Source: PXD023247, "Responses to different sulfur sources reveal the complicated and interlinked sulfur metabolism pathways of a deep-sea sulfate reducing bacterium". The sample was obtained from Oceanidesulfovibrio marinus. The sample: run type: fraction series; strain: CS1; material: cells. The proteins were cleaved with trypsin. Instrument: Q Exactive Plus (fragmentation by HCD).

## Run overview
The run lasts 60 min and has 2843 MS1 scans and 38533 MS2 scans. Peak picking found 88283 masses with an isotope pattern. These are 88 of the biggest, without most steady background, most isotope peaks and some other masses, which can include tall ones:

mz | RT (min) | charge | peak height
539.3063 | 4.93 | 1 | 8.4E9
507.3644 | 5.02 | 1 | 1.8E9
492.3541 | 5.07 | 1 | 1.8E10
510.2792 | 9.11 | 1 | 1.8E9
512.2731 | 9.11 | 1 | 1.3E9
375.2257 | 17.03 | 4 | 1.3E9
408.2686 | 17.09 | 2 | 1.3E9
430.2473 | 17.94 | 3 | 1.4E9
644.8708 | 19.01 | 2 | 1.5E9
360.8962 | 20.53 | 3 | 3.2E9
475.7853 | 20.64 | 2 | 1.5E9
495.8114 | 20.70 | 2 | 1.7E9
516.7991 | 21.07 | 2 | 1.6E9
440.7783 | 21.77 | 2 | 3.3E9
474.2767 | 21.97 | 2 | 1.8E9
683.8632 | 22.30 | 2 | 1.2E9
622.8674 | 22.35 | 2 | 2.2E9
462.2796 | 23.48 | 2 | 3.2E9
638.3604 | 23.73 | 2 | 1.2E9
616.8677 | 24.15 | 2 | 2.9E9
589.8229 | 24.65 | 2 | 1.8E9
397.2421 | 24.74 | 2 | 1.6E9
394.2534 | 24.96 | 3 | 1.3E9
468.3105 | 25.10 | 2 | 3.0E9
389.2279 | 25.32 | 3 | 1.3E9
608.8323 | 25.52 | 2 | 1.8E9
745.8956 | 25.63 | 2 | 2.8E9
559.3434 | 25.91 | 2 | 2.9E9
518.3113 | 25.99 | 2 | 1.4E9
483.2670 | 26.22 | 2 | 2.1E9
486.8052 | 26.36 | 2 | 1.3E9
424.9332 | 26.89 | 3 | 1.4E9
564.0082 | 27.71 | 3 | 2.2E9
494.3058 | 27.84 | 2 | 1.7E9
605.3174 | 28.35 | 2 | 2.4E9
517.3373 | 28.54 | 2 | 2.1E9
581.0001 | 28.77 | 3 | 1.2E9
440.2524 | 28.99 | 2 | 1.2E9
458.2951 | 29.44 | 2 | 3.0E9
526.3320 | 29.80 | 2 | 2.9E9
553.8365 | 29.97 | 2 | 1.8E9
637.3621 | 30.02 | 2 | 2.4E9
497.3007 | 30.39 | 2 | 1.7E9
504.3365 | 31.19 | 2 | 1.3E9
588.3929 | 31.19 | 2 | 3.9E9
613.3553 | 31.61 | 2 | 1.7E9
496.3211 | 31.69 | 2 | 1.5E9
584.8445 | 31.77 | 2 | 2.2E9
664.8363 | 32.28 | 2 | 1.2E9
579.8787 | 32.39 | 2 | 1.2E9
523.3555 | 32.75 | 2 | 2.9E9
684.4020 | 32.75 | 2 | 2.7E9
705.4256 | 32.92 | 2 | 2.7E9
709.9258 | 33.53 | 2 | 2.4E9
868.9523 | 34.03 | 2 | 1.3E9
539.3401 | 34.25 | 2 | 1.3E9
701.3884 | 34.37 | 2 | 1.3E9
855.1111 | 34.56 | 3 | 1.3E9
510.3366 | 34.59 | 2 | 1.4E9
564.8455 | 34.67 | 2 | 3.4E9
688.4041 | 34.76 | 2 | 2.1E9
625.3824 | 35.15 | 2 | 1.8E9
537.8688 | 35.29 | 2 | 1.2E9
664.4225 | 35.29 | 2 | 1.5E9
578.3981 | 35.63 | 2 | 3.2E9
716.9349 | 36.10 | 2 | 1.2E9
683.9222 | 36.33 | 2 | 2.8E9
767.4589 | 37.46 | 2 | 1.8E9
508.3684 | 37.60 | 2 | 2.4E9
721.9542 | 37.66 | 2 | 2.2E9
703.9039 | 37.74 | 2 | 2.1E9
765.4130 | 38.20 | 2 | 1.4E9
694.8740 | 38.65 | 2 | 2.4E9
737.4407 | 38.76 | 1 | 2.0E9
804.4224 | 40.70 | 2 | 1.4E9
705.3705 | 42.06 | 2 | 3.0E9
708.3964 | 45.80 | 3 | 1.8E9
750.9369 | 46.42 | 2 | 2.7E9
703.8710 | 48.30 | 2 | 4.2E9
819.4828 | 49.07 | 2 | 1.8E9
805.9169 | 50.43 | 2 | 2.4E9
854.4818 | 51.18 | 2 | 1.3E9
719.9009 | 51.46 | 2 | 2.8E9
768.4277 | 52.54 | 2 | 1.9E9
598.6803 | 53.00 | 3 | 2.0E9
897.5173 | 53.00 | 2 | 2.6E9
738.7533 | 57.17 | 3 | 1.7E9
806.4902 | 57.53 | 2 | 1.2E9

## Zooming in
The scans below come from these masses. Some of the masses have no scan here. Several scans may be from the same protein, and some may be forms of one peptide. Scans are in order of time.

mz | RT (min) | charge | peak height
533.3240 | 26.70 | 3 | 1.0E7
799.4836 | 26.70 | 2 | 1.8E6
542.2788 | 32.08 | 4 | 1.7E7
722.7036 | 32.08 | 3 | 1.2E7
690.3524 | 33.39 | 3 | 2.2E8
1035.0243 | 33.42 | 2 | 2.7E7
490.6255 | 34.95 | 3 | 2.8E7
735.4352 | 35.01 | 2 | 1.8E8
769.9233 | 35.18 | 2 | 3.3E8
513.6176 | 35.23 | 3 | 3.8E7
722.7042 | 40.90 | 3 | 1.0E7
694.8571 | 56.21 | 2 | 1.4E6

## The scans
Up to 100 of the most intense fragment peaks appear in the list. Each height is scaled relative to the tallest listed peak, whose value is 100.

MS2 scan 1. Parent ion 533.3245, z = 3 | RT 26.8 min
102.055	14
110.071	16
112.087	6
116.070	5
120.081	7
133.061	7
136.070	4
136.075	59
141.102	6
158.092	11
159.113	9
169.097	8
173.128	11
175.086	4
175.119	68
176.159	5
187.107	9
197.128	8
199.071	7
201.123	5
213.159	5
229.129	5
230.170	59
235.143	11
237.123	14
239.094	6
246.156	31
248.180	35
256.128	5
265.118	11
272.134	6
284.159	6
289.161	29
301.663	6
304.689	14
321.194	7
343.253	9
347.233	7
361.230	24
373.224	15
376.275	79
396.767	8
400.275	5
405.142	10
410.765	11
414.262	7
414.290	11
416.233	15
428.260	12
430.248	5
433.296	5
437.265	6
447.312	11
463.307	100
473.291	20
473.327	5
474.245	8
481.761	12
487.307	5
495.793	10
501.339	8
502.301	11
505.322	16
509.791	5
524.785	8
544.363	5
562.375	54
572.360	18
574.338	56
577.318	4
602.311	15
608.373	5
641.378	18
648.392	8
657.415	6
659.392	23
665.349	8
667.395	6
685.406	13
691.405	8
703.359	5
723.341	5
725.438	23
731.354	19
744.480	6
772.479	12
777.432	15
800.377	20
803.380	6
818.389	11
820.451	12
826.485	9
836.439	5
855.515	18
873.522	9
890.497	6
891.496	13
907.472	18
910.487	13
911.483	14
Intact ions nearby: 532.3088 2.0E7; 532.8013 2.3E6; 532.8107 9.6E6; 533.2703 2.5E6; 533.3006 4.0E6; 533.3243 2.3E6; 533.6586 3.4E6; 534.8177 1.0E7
Ion assignments: 376.275 [y1] | 463.307 [y2] | 562.375 [y3] | 725.438 [y4] | 826.485 [y5] | 473.291 [b2] | 572.360 [b3] | 659.392 [b4] | 772.479 [b5] | 873.522 [b6] | 437.265 [b6^2] | 641.378 [b4-H2O] | 321.194 [b4-H2O^2] | 855.515 [b6-H2O] | 428.260 [b6-H2O^2] | 509.791 [b7-H2O^2] | 544.363 [a3] | 744.480 [a5] | 136.075 [imm Y] | 230.170 [whole tag]
Peptide: K(tmt)DVSLTYVSK(tmt)
Estimated probability: 0.95
Competing matches: (tmt)-KDVSLTYVSK(tmt), 0.05
From: Uncharacterized protein (DQK91_10590, A0A6P1ZGX4)

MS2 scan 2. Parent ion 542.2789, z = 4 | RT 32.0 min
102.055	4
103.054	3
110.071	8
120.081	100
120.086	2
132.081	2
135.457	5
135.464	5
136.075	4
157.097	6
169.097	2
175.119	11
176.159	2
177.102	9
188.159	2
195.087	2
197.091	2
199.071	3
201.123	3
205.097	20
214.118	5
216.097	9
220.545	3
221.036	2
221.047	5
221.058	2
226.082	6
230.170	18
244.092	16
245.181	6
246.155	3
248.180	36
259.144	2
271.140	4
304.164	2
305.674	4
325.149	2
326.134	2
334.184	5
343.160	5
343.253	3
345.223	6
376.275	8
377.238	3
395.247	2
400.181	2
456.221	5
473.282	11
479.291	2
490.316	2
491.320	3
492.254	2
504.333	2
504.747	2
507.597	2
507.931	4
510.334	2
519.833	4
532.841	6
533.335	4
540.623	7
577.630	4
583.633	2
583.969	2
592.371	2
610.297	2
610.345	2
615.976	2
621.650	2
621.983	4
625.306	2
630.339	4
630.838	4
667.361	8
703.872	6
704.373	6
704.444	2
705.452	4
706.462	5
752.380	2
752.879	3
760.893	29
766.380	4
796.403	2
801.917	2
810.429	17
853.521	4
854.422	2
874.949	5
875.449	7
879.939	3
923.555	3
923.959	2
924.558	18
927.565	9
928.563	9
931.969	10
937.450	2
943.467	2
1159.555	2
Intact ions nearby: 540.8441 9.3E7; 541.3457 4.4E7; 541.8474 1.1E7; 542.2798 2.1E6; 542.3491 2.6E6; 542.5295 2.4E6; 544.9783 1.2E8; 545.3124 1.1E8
Ion assignments: 175.119 [y1] | 246.155 [y2] | 345.223 [y3] | 473.282 [y4] | 610.345 [y5] | 305.674 [y5^2] | 667.361 [y6] | 334.184 [y6^2] | 796.403 [y7] | 943.467 [y8] | 377.238 [b1] | 1159.555 [y10-H2O] | 630.339 [b4-NH3] | 271.140 [int(GVN)] | 325.149 [int(VNE-H2O)] | 343.160 [int(VNE)] | 400.181 [int(GVNE)] | 102.055 [imm E] | 110.071 [imm H] | 120.081 [imm F] | 230.170 [whole tag]
Peptide: (tmt)-FGVNEVNFSFEGHQVAR
Estimated probability: 0.99
From: Uncharacterized protein (DQK91_10590, A0A6P1ZGX4)

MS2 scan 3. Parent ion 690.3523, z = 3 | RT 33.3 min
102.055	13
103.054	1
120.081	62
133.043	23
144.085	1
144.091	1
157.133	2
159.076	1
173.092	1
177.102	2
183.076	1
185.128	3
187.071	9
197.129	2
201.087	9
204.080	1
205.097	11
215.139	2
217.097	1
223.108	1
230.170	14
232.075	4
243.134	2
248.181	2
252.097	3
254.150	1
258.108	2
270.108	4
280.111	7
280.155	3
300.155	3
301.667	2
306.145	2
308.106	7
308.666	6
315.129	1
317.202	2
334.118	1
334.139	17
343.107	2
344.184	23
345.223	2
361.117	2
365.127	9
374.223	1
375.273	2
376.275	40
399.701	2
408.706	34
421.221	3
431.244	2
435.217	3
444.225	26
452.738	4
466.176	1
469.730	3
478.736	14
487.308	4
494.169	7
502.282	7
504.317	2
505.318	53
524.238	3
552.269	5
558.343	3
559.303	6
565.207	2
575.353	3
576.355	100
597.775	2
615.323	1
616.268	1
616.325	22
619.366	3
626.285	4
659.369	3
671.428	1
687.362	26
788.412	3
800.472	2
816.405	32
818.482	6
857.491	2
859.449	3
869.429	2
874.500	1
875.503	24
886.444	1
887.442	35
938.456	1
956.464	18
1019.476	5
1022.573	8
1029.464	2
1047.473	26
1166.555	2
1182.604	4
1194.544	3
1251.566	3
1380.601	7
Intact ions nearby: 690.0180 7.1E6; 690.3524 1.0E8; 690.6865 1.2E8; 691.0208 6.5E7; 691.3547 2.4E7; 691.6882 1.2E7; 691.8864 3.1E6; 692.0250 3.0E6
Ion assignments: 376.275 [y1] | 505.318 [y2] | 576.355 [y3] | 345.223 [y4^2] | 818.482 [y5] | 875.503 [y6] | 1022.573 [y7] | 1182.604 [y8] | 317.202 [b1] | 374.223 [b2] | 431.244 [b3] | 502.282 [b4] | 559.303 [b5] | 616.325 [b6] | 687.362 [b7] | 816.405 [b8] | 887.442 [b9] | 1047.473 [b10] | 1194.544 [b11] | 1251.566 [b12] | 1380.601 [b13] | 487.308 [y2-H2O] | 558.343 [y3-H2O] | 671.428 [y4-H2O] | 800.472 [y5-H2O] | 857.491 [y6-H2O] | 869.429 [b9-H2O] | 1029.464 [b10-H2O] | 659.369 [a7] | 788.412 [a8] | 859.449 [a9] | 1019.476 [a10] | 157.133 [int(IA-CO)] | 159.076 [int(GE-CO)] | 173.092 [int(AE-CO)] | 177.102 [int(FG-CO)] | 183.076 [int(AE-H2O)] | 185.128 [int(IA)] | 187.071 [int(GE)] | 201.087 [int(AE)] | 204.080 [int(AC(cam)-CO)] | 205.097 [int(FG)] | 215.139 [int(EI-CO)] | 232.075 [int(AC(cam))] | 243.134 [int(EI)] | 258.108 [int(GAE)] | 280.111 [int(C(cam)F-CO)] | 300.155 [int(GEI)] | 308.106 [int(C(cam)F)] | 315.129 [int(GGAE)] | 334.139 [int(FGE)] | 343.107 [int(EAC(cam)-H2O)] | 361.117 [int(EAC(cam))] | 365.127 [int(C(cam)FG)] | 494.169 [int(C(cam)FGE)] | 102.055 [imm E] | 120.081 [imm F] | 133.043 [imm C(cam)] | 230.170 [whole tag]
Peptide: (tmt)-SGGAGGAEAC(cam)FGEIAEK(tmt)
Estimated probability: 0.99
From: Uncharacterized protein (DQK91_10590, A0A6P1ZGX4)

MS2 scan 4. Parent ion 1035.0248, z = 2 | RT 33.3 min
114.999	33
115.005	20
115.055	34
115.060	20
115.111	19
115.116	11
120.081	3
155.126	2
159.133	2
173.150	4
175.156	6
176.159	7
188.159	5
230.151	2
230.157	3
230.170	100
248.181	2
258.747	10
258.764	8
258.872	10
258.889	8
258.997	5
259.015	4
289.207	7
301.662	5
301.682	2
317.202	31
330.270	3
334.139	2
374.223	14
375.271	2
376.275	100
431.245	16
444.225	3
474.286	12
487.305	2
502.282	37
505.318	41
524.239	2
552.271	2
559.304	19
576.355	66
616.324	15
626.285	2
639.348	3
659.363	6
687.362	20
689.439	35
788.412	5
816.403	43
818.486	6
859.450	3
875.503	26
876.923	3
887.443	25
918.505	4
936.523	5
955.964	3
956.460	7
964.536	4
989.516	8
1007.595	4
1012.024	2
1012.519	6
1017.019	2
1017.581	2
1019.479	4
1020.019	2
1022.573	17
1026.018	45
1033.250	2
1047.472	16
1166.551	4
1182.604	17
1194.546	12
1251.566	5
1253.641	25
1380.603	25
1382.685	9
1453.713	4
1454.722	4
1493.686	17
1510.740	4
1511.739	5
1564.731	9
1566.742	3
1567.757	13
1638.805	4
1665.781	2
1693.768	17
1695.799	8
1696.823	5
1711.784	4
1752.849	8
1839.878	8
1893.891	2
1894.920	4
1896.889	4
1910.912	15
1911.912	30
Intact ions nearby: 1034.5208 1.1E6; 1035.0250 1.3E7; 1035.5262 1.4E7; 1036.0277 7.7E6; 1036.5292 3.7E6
The same neutral mass as scan 3, in a different charge state and at about the same time. The peaks in common include that scan's b13, y1, y2, y3, y5, y6, y7 and y8.
Ion assignments: 376.275 [y1] | 505.318 [y2] | 576.355 [y3] | 689.439 [y4] | 818.486 [y5] | 875.503 [y6] | 1022.573 [y7] | 1182.604 [y8] | 1253.641 [y9] | 1382.685 [y10] | 1453.713 [y11] | 1510.740 [y12] | 1567.757 [y13] | 1638.805 [y14] | 1752.849 [y16] | 876.923 [y16^2] | 317.202 [b1] | 374.223 [b2] | 431.245 [b3] | 502.282 [b4] | 559.304 [b5] | 616.324 [b6] | 687.362 [b7] | 816.403 [b8] | 887.443 [b9] | 1047.472 [b10] | 1194.546 [b11] | 1251.566 [b12] | 1380.603 [b13] | 1493.686 [b14] | 1564.731 [b15] | 1693.768 [b16] | 487.305 [y2-H2O] | 289.207 [a1] | 474.286 [a4] | 659.363 [a7] | 788.412 [a8] | 859.450 [a9] | 1019.479 [a10] | 1166.551 [a11] | 1665.781 [a16] | 1026.018 [prec-H2O^2] | 334.139 [int(FGE)] | 120.081 [imm F] | 230.170 [whole tag] | 1454.722 [y11 iso1] | 1511.739 [y12 iso1]
Peptide: (tmt)-SGGAGGAEAC(cam)FGEIAEK(tmt)
Estimated probability: 0.99
From: Uncharacterized protein (DQK91_10590, A0A6P1ZGX4)

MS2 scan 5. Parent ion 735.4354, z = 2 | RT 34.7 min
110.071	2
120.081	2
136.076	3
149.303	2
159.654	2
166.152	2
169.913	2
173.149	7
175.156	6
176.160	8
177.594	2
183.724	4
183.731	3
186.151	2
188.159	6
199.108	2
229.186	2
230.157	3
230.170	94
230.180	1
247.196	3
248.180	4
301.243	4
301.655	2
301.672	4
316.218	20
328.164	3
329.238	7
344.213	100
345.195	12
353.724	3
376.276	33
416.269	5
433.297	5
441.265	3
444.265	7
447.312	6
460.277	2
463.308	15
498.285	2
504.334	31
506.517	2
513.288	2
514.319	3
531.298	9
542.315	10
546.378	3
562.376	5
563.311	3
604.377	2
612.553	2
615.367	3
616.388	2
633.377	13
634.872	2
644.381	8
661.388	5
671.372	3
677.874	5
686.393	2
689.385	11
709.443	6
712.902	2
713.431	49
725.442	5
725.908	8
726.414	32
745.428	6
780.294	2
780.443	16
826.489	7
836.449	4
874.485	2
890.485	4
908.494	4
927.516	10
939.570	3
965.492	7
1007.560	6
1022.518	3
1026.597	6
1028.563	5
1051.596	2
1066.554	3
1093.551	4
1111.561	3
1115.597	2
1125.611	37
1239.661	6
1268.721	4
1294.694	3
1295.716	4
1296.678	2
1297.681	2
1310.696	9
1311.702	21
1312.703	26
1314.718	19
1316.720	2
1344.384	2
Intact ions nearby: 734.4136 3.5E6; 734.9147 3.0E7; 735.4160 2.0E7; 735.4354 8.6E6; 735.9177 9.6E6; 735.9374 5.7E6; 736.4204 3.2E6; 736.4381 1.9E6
Compared with scan 1, this peptide measures about 128.10 Da lighter. Recurring here: that scan's y1, y2, y3, y4 and y5. Moved by the same mass: that scan's b2 to 345.195 (b1 here), b3 to 444.265 (b2 here), b4 to 531.298 (b3 here), b5 to 644.381 (b4 here), b6 to 745.428 (b5 here).
Ion assignments: 376.276 [y1] | 463.308 [y2] | 562.376 [y3] | 725.442 [y4] | 826.489 [y5] | 939.570 [y6] | 1026.597 [y7] | 345.195 [b1] | 444.265 [b2] | 531.298 [b3] | 644.381 [b4] | 745.428 [b5] | 908.494 [b6] | 1007.560 [b7] | 513.288 [b3-H2O] | 890.485 [b6-H2O] | 416.269 [a2] | 616.388 [a4] | 136.076 [imm Y] | 230.170 [whole tag]
Peptide: (tmt)-DVSLTYVSK(tmt)
Estimated probability: 0.99
From: Uncharacterized protein (DQK91_10590, A0A6P1ZGX4)
Probably mixed in: (tmt)-NPTFFEGAK(tmt) [z=2] - 441.265 [b2] | 447.312 [y2] | 504.334 [y3] | 542.315 [b3] | 633.377 [y4] | 689.385 [b4] | 780.443 [y5] | 836.449 [b5] | 927.516 [y6] | 965.492 [b6] | 1022.518 [b7] | 1028.563 [y7] | 1093.551 [b8] | 1125.611 [y8]

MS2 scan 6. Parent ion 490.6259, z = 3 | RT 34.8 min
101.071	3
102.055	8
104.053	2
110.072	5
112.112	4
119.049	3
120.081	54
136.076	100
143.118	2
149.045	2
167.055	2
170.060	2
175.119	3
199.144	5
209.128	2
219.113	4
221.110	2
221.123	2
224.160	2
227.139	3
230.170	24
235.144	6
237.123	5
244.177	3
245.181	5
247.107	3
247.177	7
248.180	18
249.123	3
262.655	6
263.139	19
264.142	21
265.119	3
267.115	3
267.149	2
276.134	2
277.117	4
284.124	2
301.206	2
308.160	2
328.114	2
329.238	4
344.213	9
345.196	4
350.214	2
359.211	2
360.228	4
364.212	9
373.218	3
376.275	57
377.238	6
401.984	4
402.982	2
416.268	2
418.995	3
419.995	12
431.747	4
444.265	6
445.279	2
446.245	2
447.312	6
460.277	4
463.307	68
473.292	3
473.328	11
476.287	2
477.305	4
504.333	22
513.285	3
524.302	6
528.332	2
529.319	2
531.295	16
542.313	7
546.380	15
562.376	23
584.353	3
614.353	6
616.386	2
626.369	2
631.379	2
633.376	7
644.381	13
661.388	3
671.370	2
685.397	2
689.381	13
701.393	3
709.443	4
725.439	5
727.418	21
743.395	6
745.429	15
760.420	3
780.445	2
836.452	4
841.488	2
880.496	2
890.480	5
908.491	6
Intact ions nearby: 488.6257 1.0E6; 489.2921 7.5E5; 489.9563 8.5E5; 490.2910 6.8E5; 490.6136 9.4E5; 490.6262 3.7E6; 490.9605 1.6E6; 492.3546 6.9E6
Same neutral mass as scan 5, in a different charge state and at about the same time. Shared peaks include that scan's b3, b4, b5, b6, y1, y2, y3 and y4.
Ion assignments: 376.275 [y1] | 463.307 [y2] | 562.376 [y3] | 725.439 [y4] | 345.196 [b1] | 444.265 [b2] | 531.295 [b3] | 644.381 [b4] | 745.429 [b5] | 908.491 [b6] | 513.285 [b3-H2O] | 626.369 [b4-H2O] | 727.418 [b5-H2O] | 890.480 [b6-H2O] | 416.268 [a2] | 616.386 [a4] | 880.496 [a6] | 235.144 [int(YV-CO)] | 237.123 [int(TY-CO)] | 247.107 [int(TY-H2O)] | 263.139 [int(YV)] | 265.119 [int(TY)] | 136.076 [imm Y] | 230.170 [whole tag]
Peptide: (tmt)-DVSLTYVSK(tmt)
Estimated probability: 0.99
From: Uncharacterized protein (DQK91_10590, A0A6P1ZGX4)
Probably mixed in: (tmt)-NPTFFEGAK(tmt) [z=3] - 447.312 [y2] | 504.333 [y3] | 542.313 [b3] | 633.376 [y4] | 689.381 [b4] | 780.445 [y5] | 836.452 [b5]

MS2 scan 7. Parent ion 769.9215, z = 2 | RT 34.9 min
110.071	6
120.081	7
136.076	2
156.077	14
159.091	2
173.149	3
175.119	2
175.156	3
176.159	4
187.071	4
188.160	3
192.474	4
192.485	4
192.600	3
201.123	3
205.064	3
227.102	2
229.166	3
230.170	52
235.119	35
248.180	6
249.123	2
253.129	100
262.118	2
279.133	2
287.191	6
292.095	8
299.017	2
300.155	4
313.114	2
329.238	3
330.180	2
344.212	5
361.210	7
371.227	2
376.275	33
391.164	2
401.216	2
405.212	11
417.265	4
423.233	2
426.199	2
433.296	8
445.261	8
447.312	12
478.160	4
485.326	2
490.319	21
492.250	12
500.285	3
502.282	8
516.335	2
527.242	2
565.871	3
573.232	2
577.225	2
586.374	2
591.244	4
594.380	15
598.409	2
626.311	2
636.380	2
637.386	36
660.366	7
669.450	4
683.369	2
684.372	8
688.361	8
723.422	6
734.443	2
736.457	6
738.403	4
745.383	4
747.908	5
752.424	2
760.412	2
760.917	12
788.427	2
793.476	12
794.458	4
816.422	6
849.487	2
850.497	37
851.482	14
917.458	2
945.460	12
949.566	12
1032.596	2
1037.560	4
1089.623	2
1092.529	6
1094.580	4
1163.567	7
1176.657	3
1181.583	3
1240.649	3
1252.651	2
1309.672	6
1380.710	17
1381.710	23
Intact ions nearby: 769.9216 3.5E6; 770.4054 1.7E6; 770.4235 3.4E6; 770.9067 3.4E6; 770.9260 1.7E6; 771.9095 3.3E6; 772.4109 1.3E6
Ion assignments: 376.275 [y1] | 447.312 [y2] | 594.380 [y3] | 723.422 [y4] | 794.458 [y5] | 851.482 [y6] | 1037.560 [y7] | 1094.580 [y8] | 1252.651 [y10] | 287.191 [b1] | 344.212 [b2] | 445.261 [b3] | 502.282 [b4] | 688.361 [b5] | 745.383 [b6] | 816.422 [b7] | 945.460 [b8] | 1092.529 [b9] | 1163.567 [b10] | 417.265 [a3] | 660.366 [a5] | 788.427 [a7] | 760.917 [prec-H2O^2] | 120.081 [imm F] | 159.091 [imm W] | 230.170 [whole tag]
Peptide: (tmt)-GGTGWGAEFAK(tmt)
Estimated probability: 0.99
From: Uncharacterized protein (DQK91_10590, A0A6P1ZGX4)

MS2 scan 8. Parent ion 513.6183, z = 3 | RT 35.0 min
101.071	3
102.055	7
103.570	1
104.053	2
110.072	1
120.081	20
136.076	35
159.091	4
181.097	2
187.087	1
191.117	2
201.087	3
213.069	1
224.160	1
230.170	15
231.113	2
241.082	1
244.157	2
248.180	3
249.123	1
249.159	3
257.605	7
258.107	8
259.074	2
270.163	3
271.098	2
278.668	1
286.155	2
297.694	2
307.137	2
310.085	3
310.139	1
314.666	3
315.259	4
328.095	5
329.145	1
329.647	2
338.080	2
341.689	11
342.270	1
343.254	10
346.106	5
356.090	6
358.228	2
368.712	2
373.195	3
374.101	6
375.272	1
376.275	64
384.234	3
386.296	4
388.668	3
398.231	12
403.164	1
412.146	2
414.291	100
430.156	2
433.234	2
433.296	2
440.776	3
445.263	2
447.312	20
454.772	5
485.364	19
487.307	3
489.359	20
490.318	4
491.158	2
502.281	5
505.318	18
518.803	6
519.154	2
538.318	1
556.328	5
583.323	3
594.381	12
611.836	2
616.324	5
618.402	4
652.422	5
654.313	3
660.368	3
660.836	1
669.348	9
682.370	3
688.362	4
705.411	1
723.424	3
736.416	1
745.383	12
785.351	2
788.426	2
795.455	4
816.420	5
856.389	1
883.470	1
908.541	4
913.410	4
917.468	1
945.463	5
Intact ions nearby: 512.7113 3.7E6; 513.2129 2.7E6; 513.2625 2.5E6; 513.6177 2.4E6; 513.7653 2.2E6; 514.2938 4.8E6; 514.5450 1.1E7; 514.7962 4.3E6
The same neutral mass as scan 7, at another charge and at about the same time. Recurring here: scan 7's b5, b6, b7, b8, y1, y2, y3 and y4.
Ion assignments: 376.275 [y1] | 447.312 [y2] | 224.160 [y2^2] | 594.381 [y3] | 297.694 [y3^2] | 723.424 [y4] | 445.263 [b3] | 502.281 [b4] | 688.362 [b5] | 745.383 [b6] | 816.420 [b7] | 945.463 [b8] | 705.411 [y4-H2O] | 660.368 [a5] | 788.426 [a7] | 917.468 [a8] | 258.107 [int(GAE)] | 102.055 [imm E] | 120.081 [imm F] | 159.091 [imm W] | 230.170 [whole tag]
Peptide: (tmt)-GGTGWGAEFAK(tmt)
Estimated probability: 0.99
From: Uncharacterized protein (DQK91_10590, A0A6P1ZGX4)
Probably mixed in: (tmt)-VTHDLIQEGDVIEK(tmt) [z=4] - 505.318 [y2] | 618.402 [y3] | 682.370 [b4] | 795.455 [b5] | 908.541 [b6]

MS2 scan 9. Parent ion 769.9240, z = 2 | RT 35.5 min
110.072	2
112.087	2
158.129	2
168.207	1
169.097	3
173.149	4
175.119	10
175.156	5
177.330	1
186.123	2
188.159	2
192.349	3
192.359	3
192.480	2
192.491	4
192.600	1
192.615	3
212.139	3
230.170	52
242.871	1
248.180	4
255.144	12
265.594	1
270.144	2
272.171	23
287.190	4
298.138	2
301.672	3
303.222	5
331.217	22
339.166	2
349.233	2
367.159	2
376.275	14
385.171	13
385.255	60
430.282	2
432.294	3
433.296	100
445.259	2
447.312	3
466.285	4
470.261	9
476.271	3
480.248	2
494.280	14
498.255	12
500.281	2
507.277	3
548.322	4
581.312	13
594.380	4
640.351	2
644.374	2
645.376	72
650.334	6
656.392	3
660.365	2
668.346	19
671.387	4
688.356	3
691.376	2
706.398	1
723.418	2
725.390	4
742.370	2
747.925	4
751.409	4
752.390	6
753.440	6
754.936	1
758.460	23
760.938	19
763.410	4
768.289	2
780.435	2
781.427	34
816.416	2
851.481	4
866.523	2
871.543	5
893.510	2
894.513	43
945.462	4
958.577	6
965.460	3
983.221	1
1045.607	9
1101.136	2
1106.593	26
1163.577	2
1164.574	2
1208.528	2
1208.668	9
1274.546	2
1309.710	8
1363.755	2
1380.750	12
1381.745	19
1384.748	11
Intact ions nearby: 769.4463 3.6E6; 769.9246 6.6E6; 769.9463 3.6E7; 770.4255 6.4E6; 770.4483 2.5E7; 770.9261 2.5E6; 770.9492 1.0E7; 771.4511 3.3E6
The same neutral mass as scan 8, in a different charge state and at about the same time. Shared peaks include scan 8's b3, b5, b7, b8, y1, y2, y3 and y4.
Ion assignments: 376.275 [y1] | 447.312 [y2] | 594.380 [y3] | 723.418 [y4] | 851.481 [y6] | 287.190 [b1] | 445.259 [b3] | 688.356 [b5] | 816.416 [b7] | 945.462 [b8] | 1163.577 [b10] | 430.282 [y2-NH3] | 706.398 [y4-NH3] | 660.365 [a5] | 230.170 [whole tag] | 1164.574 [b10 iso1]
Peptide: (tmt)-GGTGWGAEFAK(tmt)
Estimated probability: 0.90
From: Uncharacterized protein (DQK91_10590, A0A6P1ZGX4)
Probably mixed in: (tmt)-TYSSILPDGK(tmt) [z=2] - 433.296 [y2] | 494.280 [b2] | 548.322 [y3] | 581.312 [b3] | 645.376 [y4] | 668.346 [b4] | 758.460 [y5] | 781.427 [b5] | 871.543 [y6] | 894.513 [b6] | 958.577 [y7] | 1045.607 [y8] | 1106.593 [b8] | 1208.668 [y9]

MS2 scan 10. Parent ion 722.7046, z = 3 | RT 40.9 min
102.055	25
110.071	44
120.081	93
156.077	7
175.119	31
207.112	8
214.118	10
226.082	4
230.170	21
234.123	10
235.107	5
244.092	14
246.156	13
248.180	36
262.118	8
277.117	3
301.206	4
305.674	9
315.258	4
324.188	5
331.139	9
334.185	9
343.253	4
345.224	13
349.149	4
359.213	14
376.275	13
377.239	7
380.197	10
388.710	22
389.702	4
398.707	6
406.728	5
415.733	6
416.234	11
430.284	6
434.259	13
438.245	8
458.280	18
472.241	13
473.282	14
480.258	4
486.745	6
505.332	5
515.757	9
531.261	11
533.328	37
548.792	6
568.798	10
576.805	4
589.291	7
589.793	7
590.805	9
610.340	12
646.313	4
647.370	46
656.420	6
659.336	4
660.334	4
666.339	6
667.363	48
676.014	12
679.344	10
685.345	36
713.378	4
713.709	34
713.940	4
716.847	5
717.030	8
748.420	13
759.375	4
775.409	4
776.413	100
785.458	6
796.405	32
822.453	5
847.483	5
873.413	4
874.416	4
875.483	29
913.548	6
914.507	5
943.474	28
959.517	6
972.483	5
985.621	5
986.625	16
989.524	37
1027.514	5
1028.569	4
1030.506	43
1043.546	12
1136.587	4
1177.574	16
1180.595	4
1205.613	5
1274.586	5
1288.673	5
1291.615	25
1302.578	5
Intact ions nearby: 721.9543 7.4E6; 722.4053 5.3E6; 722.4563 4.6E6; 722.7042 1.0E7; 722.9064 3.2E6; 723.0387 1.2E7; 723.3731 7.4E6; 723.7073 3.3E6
Same neutral mass as scan 2, at another charge, but 9 min later. Recurring here: that scan's y3, y4, y5, y5^2, y6, y6^2, y7 and y8.
Ion assignments: 175.119 [y1] | 246.156 [y2] | 345.224 [y3] | 473.282 [y4] | 610.340 [y5] | 305.674 [y5^2] | 667.363 [y6] | 334.185 [y6^2] | 796.405 [y7] | 398.707 [y7^2] | 943.474 [y8] | 472.241 [y8^2] | 1030.506 [y9] | 515.757 [y9^2] | 1177.574 [y10] | 589.291 [y10^2] | 1291.615 [y11] | 646.313 [y11^2] | 377.239 [b1] | 434.259 [b2] | 533.328 [b3] | 647.370 [b4] | 776.413 [b5] | 875.483 [b6] | 989.524 [b7] | 1136.587 [b8] | 389.702 [y7-H2O^2] | 1274.586 [y11-NH3] | 1205.613 [b9-H2O] | 505.332 [a3] | 748.420 [a5] | 847.483 [a6] | 717.030 [prec-NH3^3] | 207.112 [int(FS-CO)] | 214.118 [int(VN)] | 226.082 [int(NE-H2O)] | 234.123 [int(NF-CO)] | 235.107 [int(FS)] | 244.092 [int(NE)] | 262.118 [int(NF)] | 277.117 [int(FE)] | 331.139 [int(NFS-H2O)] | 349.149 [int(NFS)] | 102.055 [imm E] | 110.071 [imm H] | 120.081 [imm F] | 230.170 [whole tag] | 589.793 [y10^2 iso1]
Peptide: (tmt)-FGVNEVNFSFEGHQVAR
Estimated probability: 0.99
From: Uncharacterized protein (DQK91_10590, A0A6P1ZGX4)

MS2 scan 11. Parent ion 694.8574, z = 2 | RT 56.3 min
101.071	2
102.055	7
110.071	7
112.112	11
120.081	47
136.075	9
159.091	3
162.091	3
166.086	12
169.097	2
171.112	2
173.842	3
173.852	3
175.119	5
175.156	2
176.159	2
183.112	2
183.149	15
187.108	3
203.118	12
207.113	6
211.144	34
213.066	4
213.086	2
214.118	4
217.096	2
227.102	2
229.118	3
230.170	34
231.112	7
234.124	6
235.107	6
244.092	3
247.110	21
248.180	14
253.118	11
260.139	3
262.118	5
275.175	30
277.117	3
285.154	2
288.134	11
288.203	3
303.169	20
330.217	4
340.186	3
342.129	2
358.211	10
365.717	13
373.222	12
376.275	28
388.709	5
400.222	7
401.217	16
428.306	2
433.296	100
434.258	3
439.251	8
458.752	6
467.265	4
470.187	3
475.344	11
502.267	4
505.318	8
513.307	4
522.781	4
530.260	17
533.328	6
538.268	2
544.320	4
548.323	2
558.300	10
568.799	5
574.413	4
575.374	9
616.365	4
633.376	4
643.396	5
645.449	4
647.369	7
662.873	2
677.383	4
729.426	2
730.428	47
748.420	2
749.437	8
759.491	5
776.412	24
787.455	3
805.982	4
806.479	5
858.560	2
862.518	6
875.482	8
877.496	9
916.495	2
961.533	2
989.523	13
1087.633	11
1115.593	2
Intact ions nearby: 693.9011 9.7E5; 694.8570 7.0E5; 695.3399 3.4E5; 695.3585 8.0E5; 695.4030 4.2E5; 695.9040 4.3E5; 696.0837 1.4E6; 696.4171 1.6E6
Compared with scan 10, this peptide measures about 777.39 Da lighter. Recurring here: scan 10's b2, b3, b4, b5, b6 and b7. Shifted by that mass: scan 10's y8 to 166.086 (y1 here), y9 to 253.118 (y2 here).
Ion assignments: 166.086 [y1] | 253.118 [y2] | 434.258 [b2] | 533.328 [b3] | 647.369 [b4] | 776.412 [b5] | 875.482 [b6] | 989.523 [b7] | 235.107 [y2-H2O] | 748.420 [a5] | 961.533 [a7] | 102.055 [imm E] | 120.081 [imm F] | 230.170 [whole tag]
Peptide: (tmt)-FGVNEVNFSF
Estimated probability: 0.95
From: Uncharacterized protein (DQK91_10590, A0A6P1ZGX4)

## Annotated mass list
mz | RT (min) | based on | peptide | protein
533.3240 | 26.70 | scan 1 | K(tmt)DVSLTYVSK(tmt) (site uncertain) | Uncharacterized protein (A0A6P1ZGX4)
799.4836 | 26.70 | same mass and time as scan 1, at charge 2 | K(tmt)DVSLTYVSK(tmt) (site uncertain) | Uncharacterized protein (A0A6P1ZGX4)
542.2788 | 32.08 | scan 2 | (tmt)-FGVNEVNFSFEGHQVAR | Uncharacterized protein (A0A6P1ZGX4)
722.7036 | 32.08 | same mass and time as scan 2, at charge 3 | (tmt)-FGVNEVNFSFEGHQVAR | Uncharacterized protein (A0A6P1ZGX4)
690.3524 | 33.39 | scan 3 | (tmt)-SGGAGGAEAC(cam)FGEIAEK(tmt) | Uncharacterized protein (A0A6P1ZGX4)
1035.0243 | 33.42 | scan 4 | (tmt)-SGGAGGAEAC(cam)FGEIAEK(tmt) | Uncharacterized protein (A0A6P1ZGX4)
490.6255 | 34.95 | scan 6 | (tmt)-DVSLTYVSK(tmt) | Uncharacterized protein (A0A6P1ZGX4)
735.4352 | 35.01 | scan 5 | (tmt)-DVSLTYVSK(tmt) | Uncharacterized protein (A0A6P1ZGX4)
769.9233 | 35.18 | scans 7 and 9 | (tmt)-GGTGWGAEFAK(tmt) | Uncharacterized protein (A0A6P1ZGX4)
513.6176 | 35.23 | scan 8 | (tmt)-GGTGWGAEFAK(tmt) | Uncharacterized protein (A0A6P1ZGX4)
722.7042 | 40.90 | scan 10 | (tmt)-FGVNEVNFSFEGHQVAR | Uncharacterized protein (A0A6P1ZGX4)
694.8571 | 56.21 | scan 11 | (tmt)-FGVNEVNFSF | Uncharacterized protein (A0A6P1ZGX4)

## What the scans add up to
- Scans 1, 2, 3, 4, 5, 6, 7, 8, 9, 10 and 11: 6 peptides of Uncharacterized protein (DQK91_10590, A0A6P1ZGX4). These scans cover residues 11-44, 59-68 and 111-121 of its 183 residues.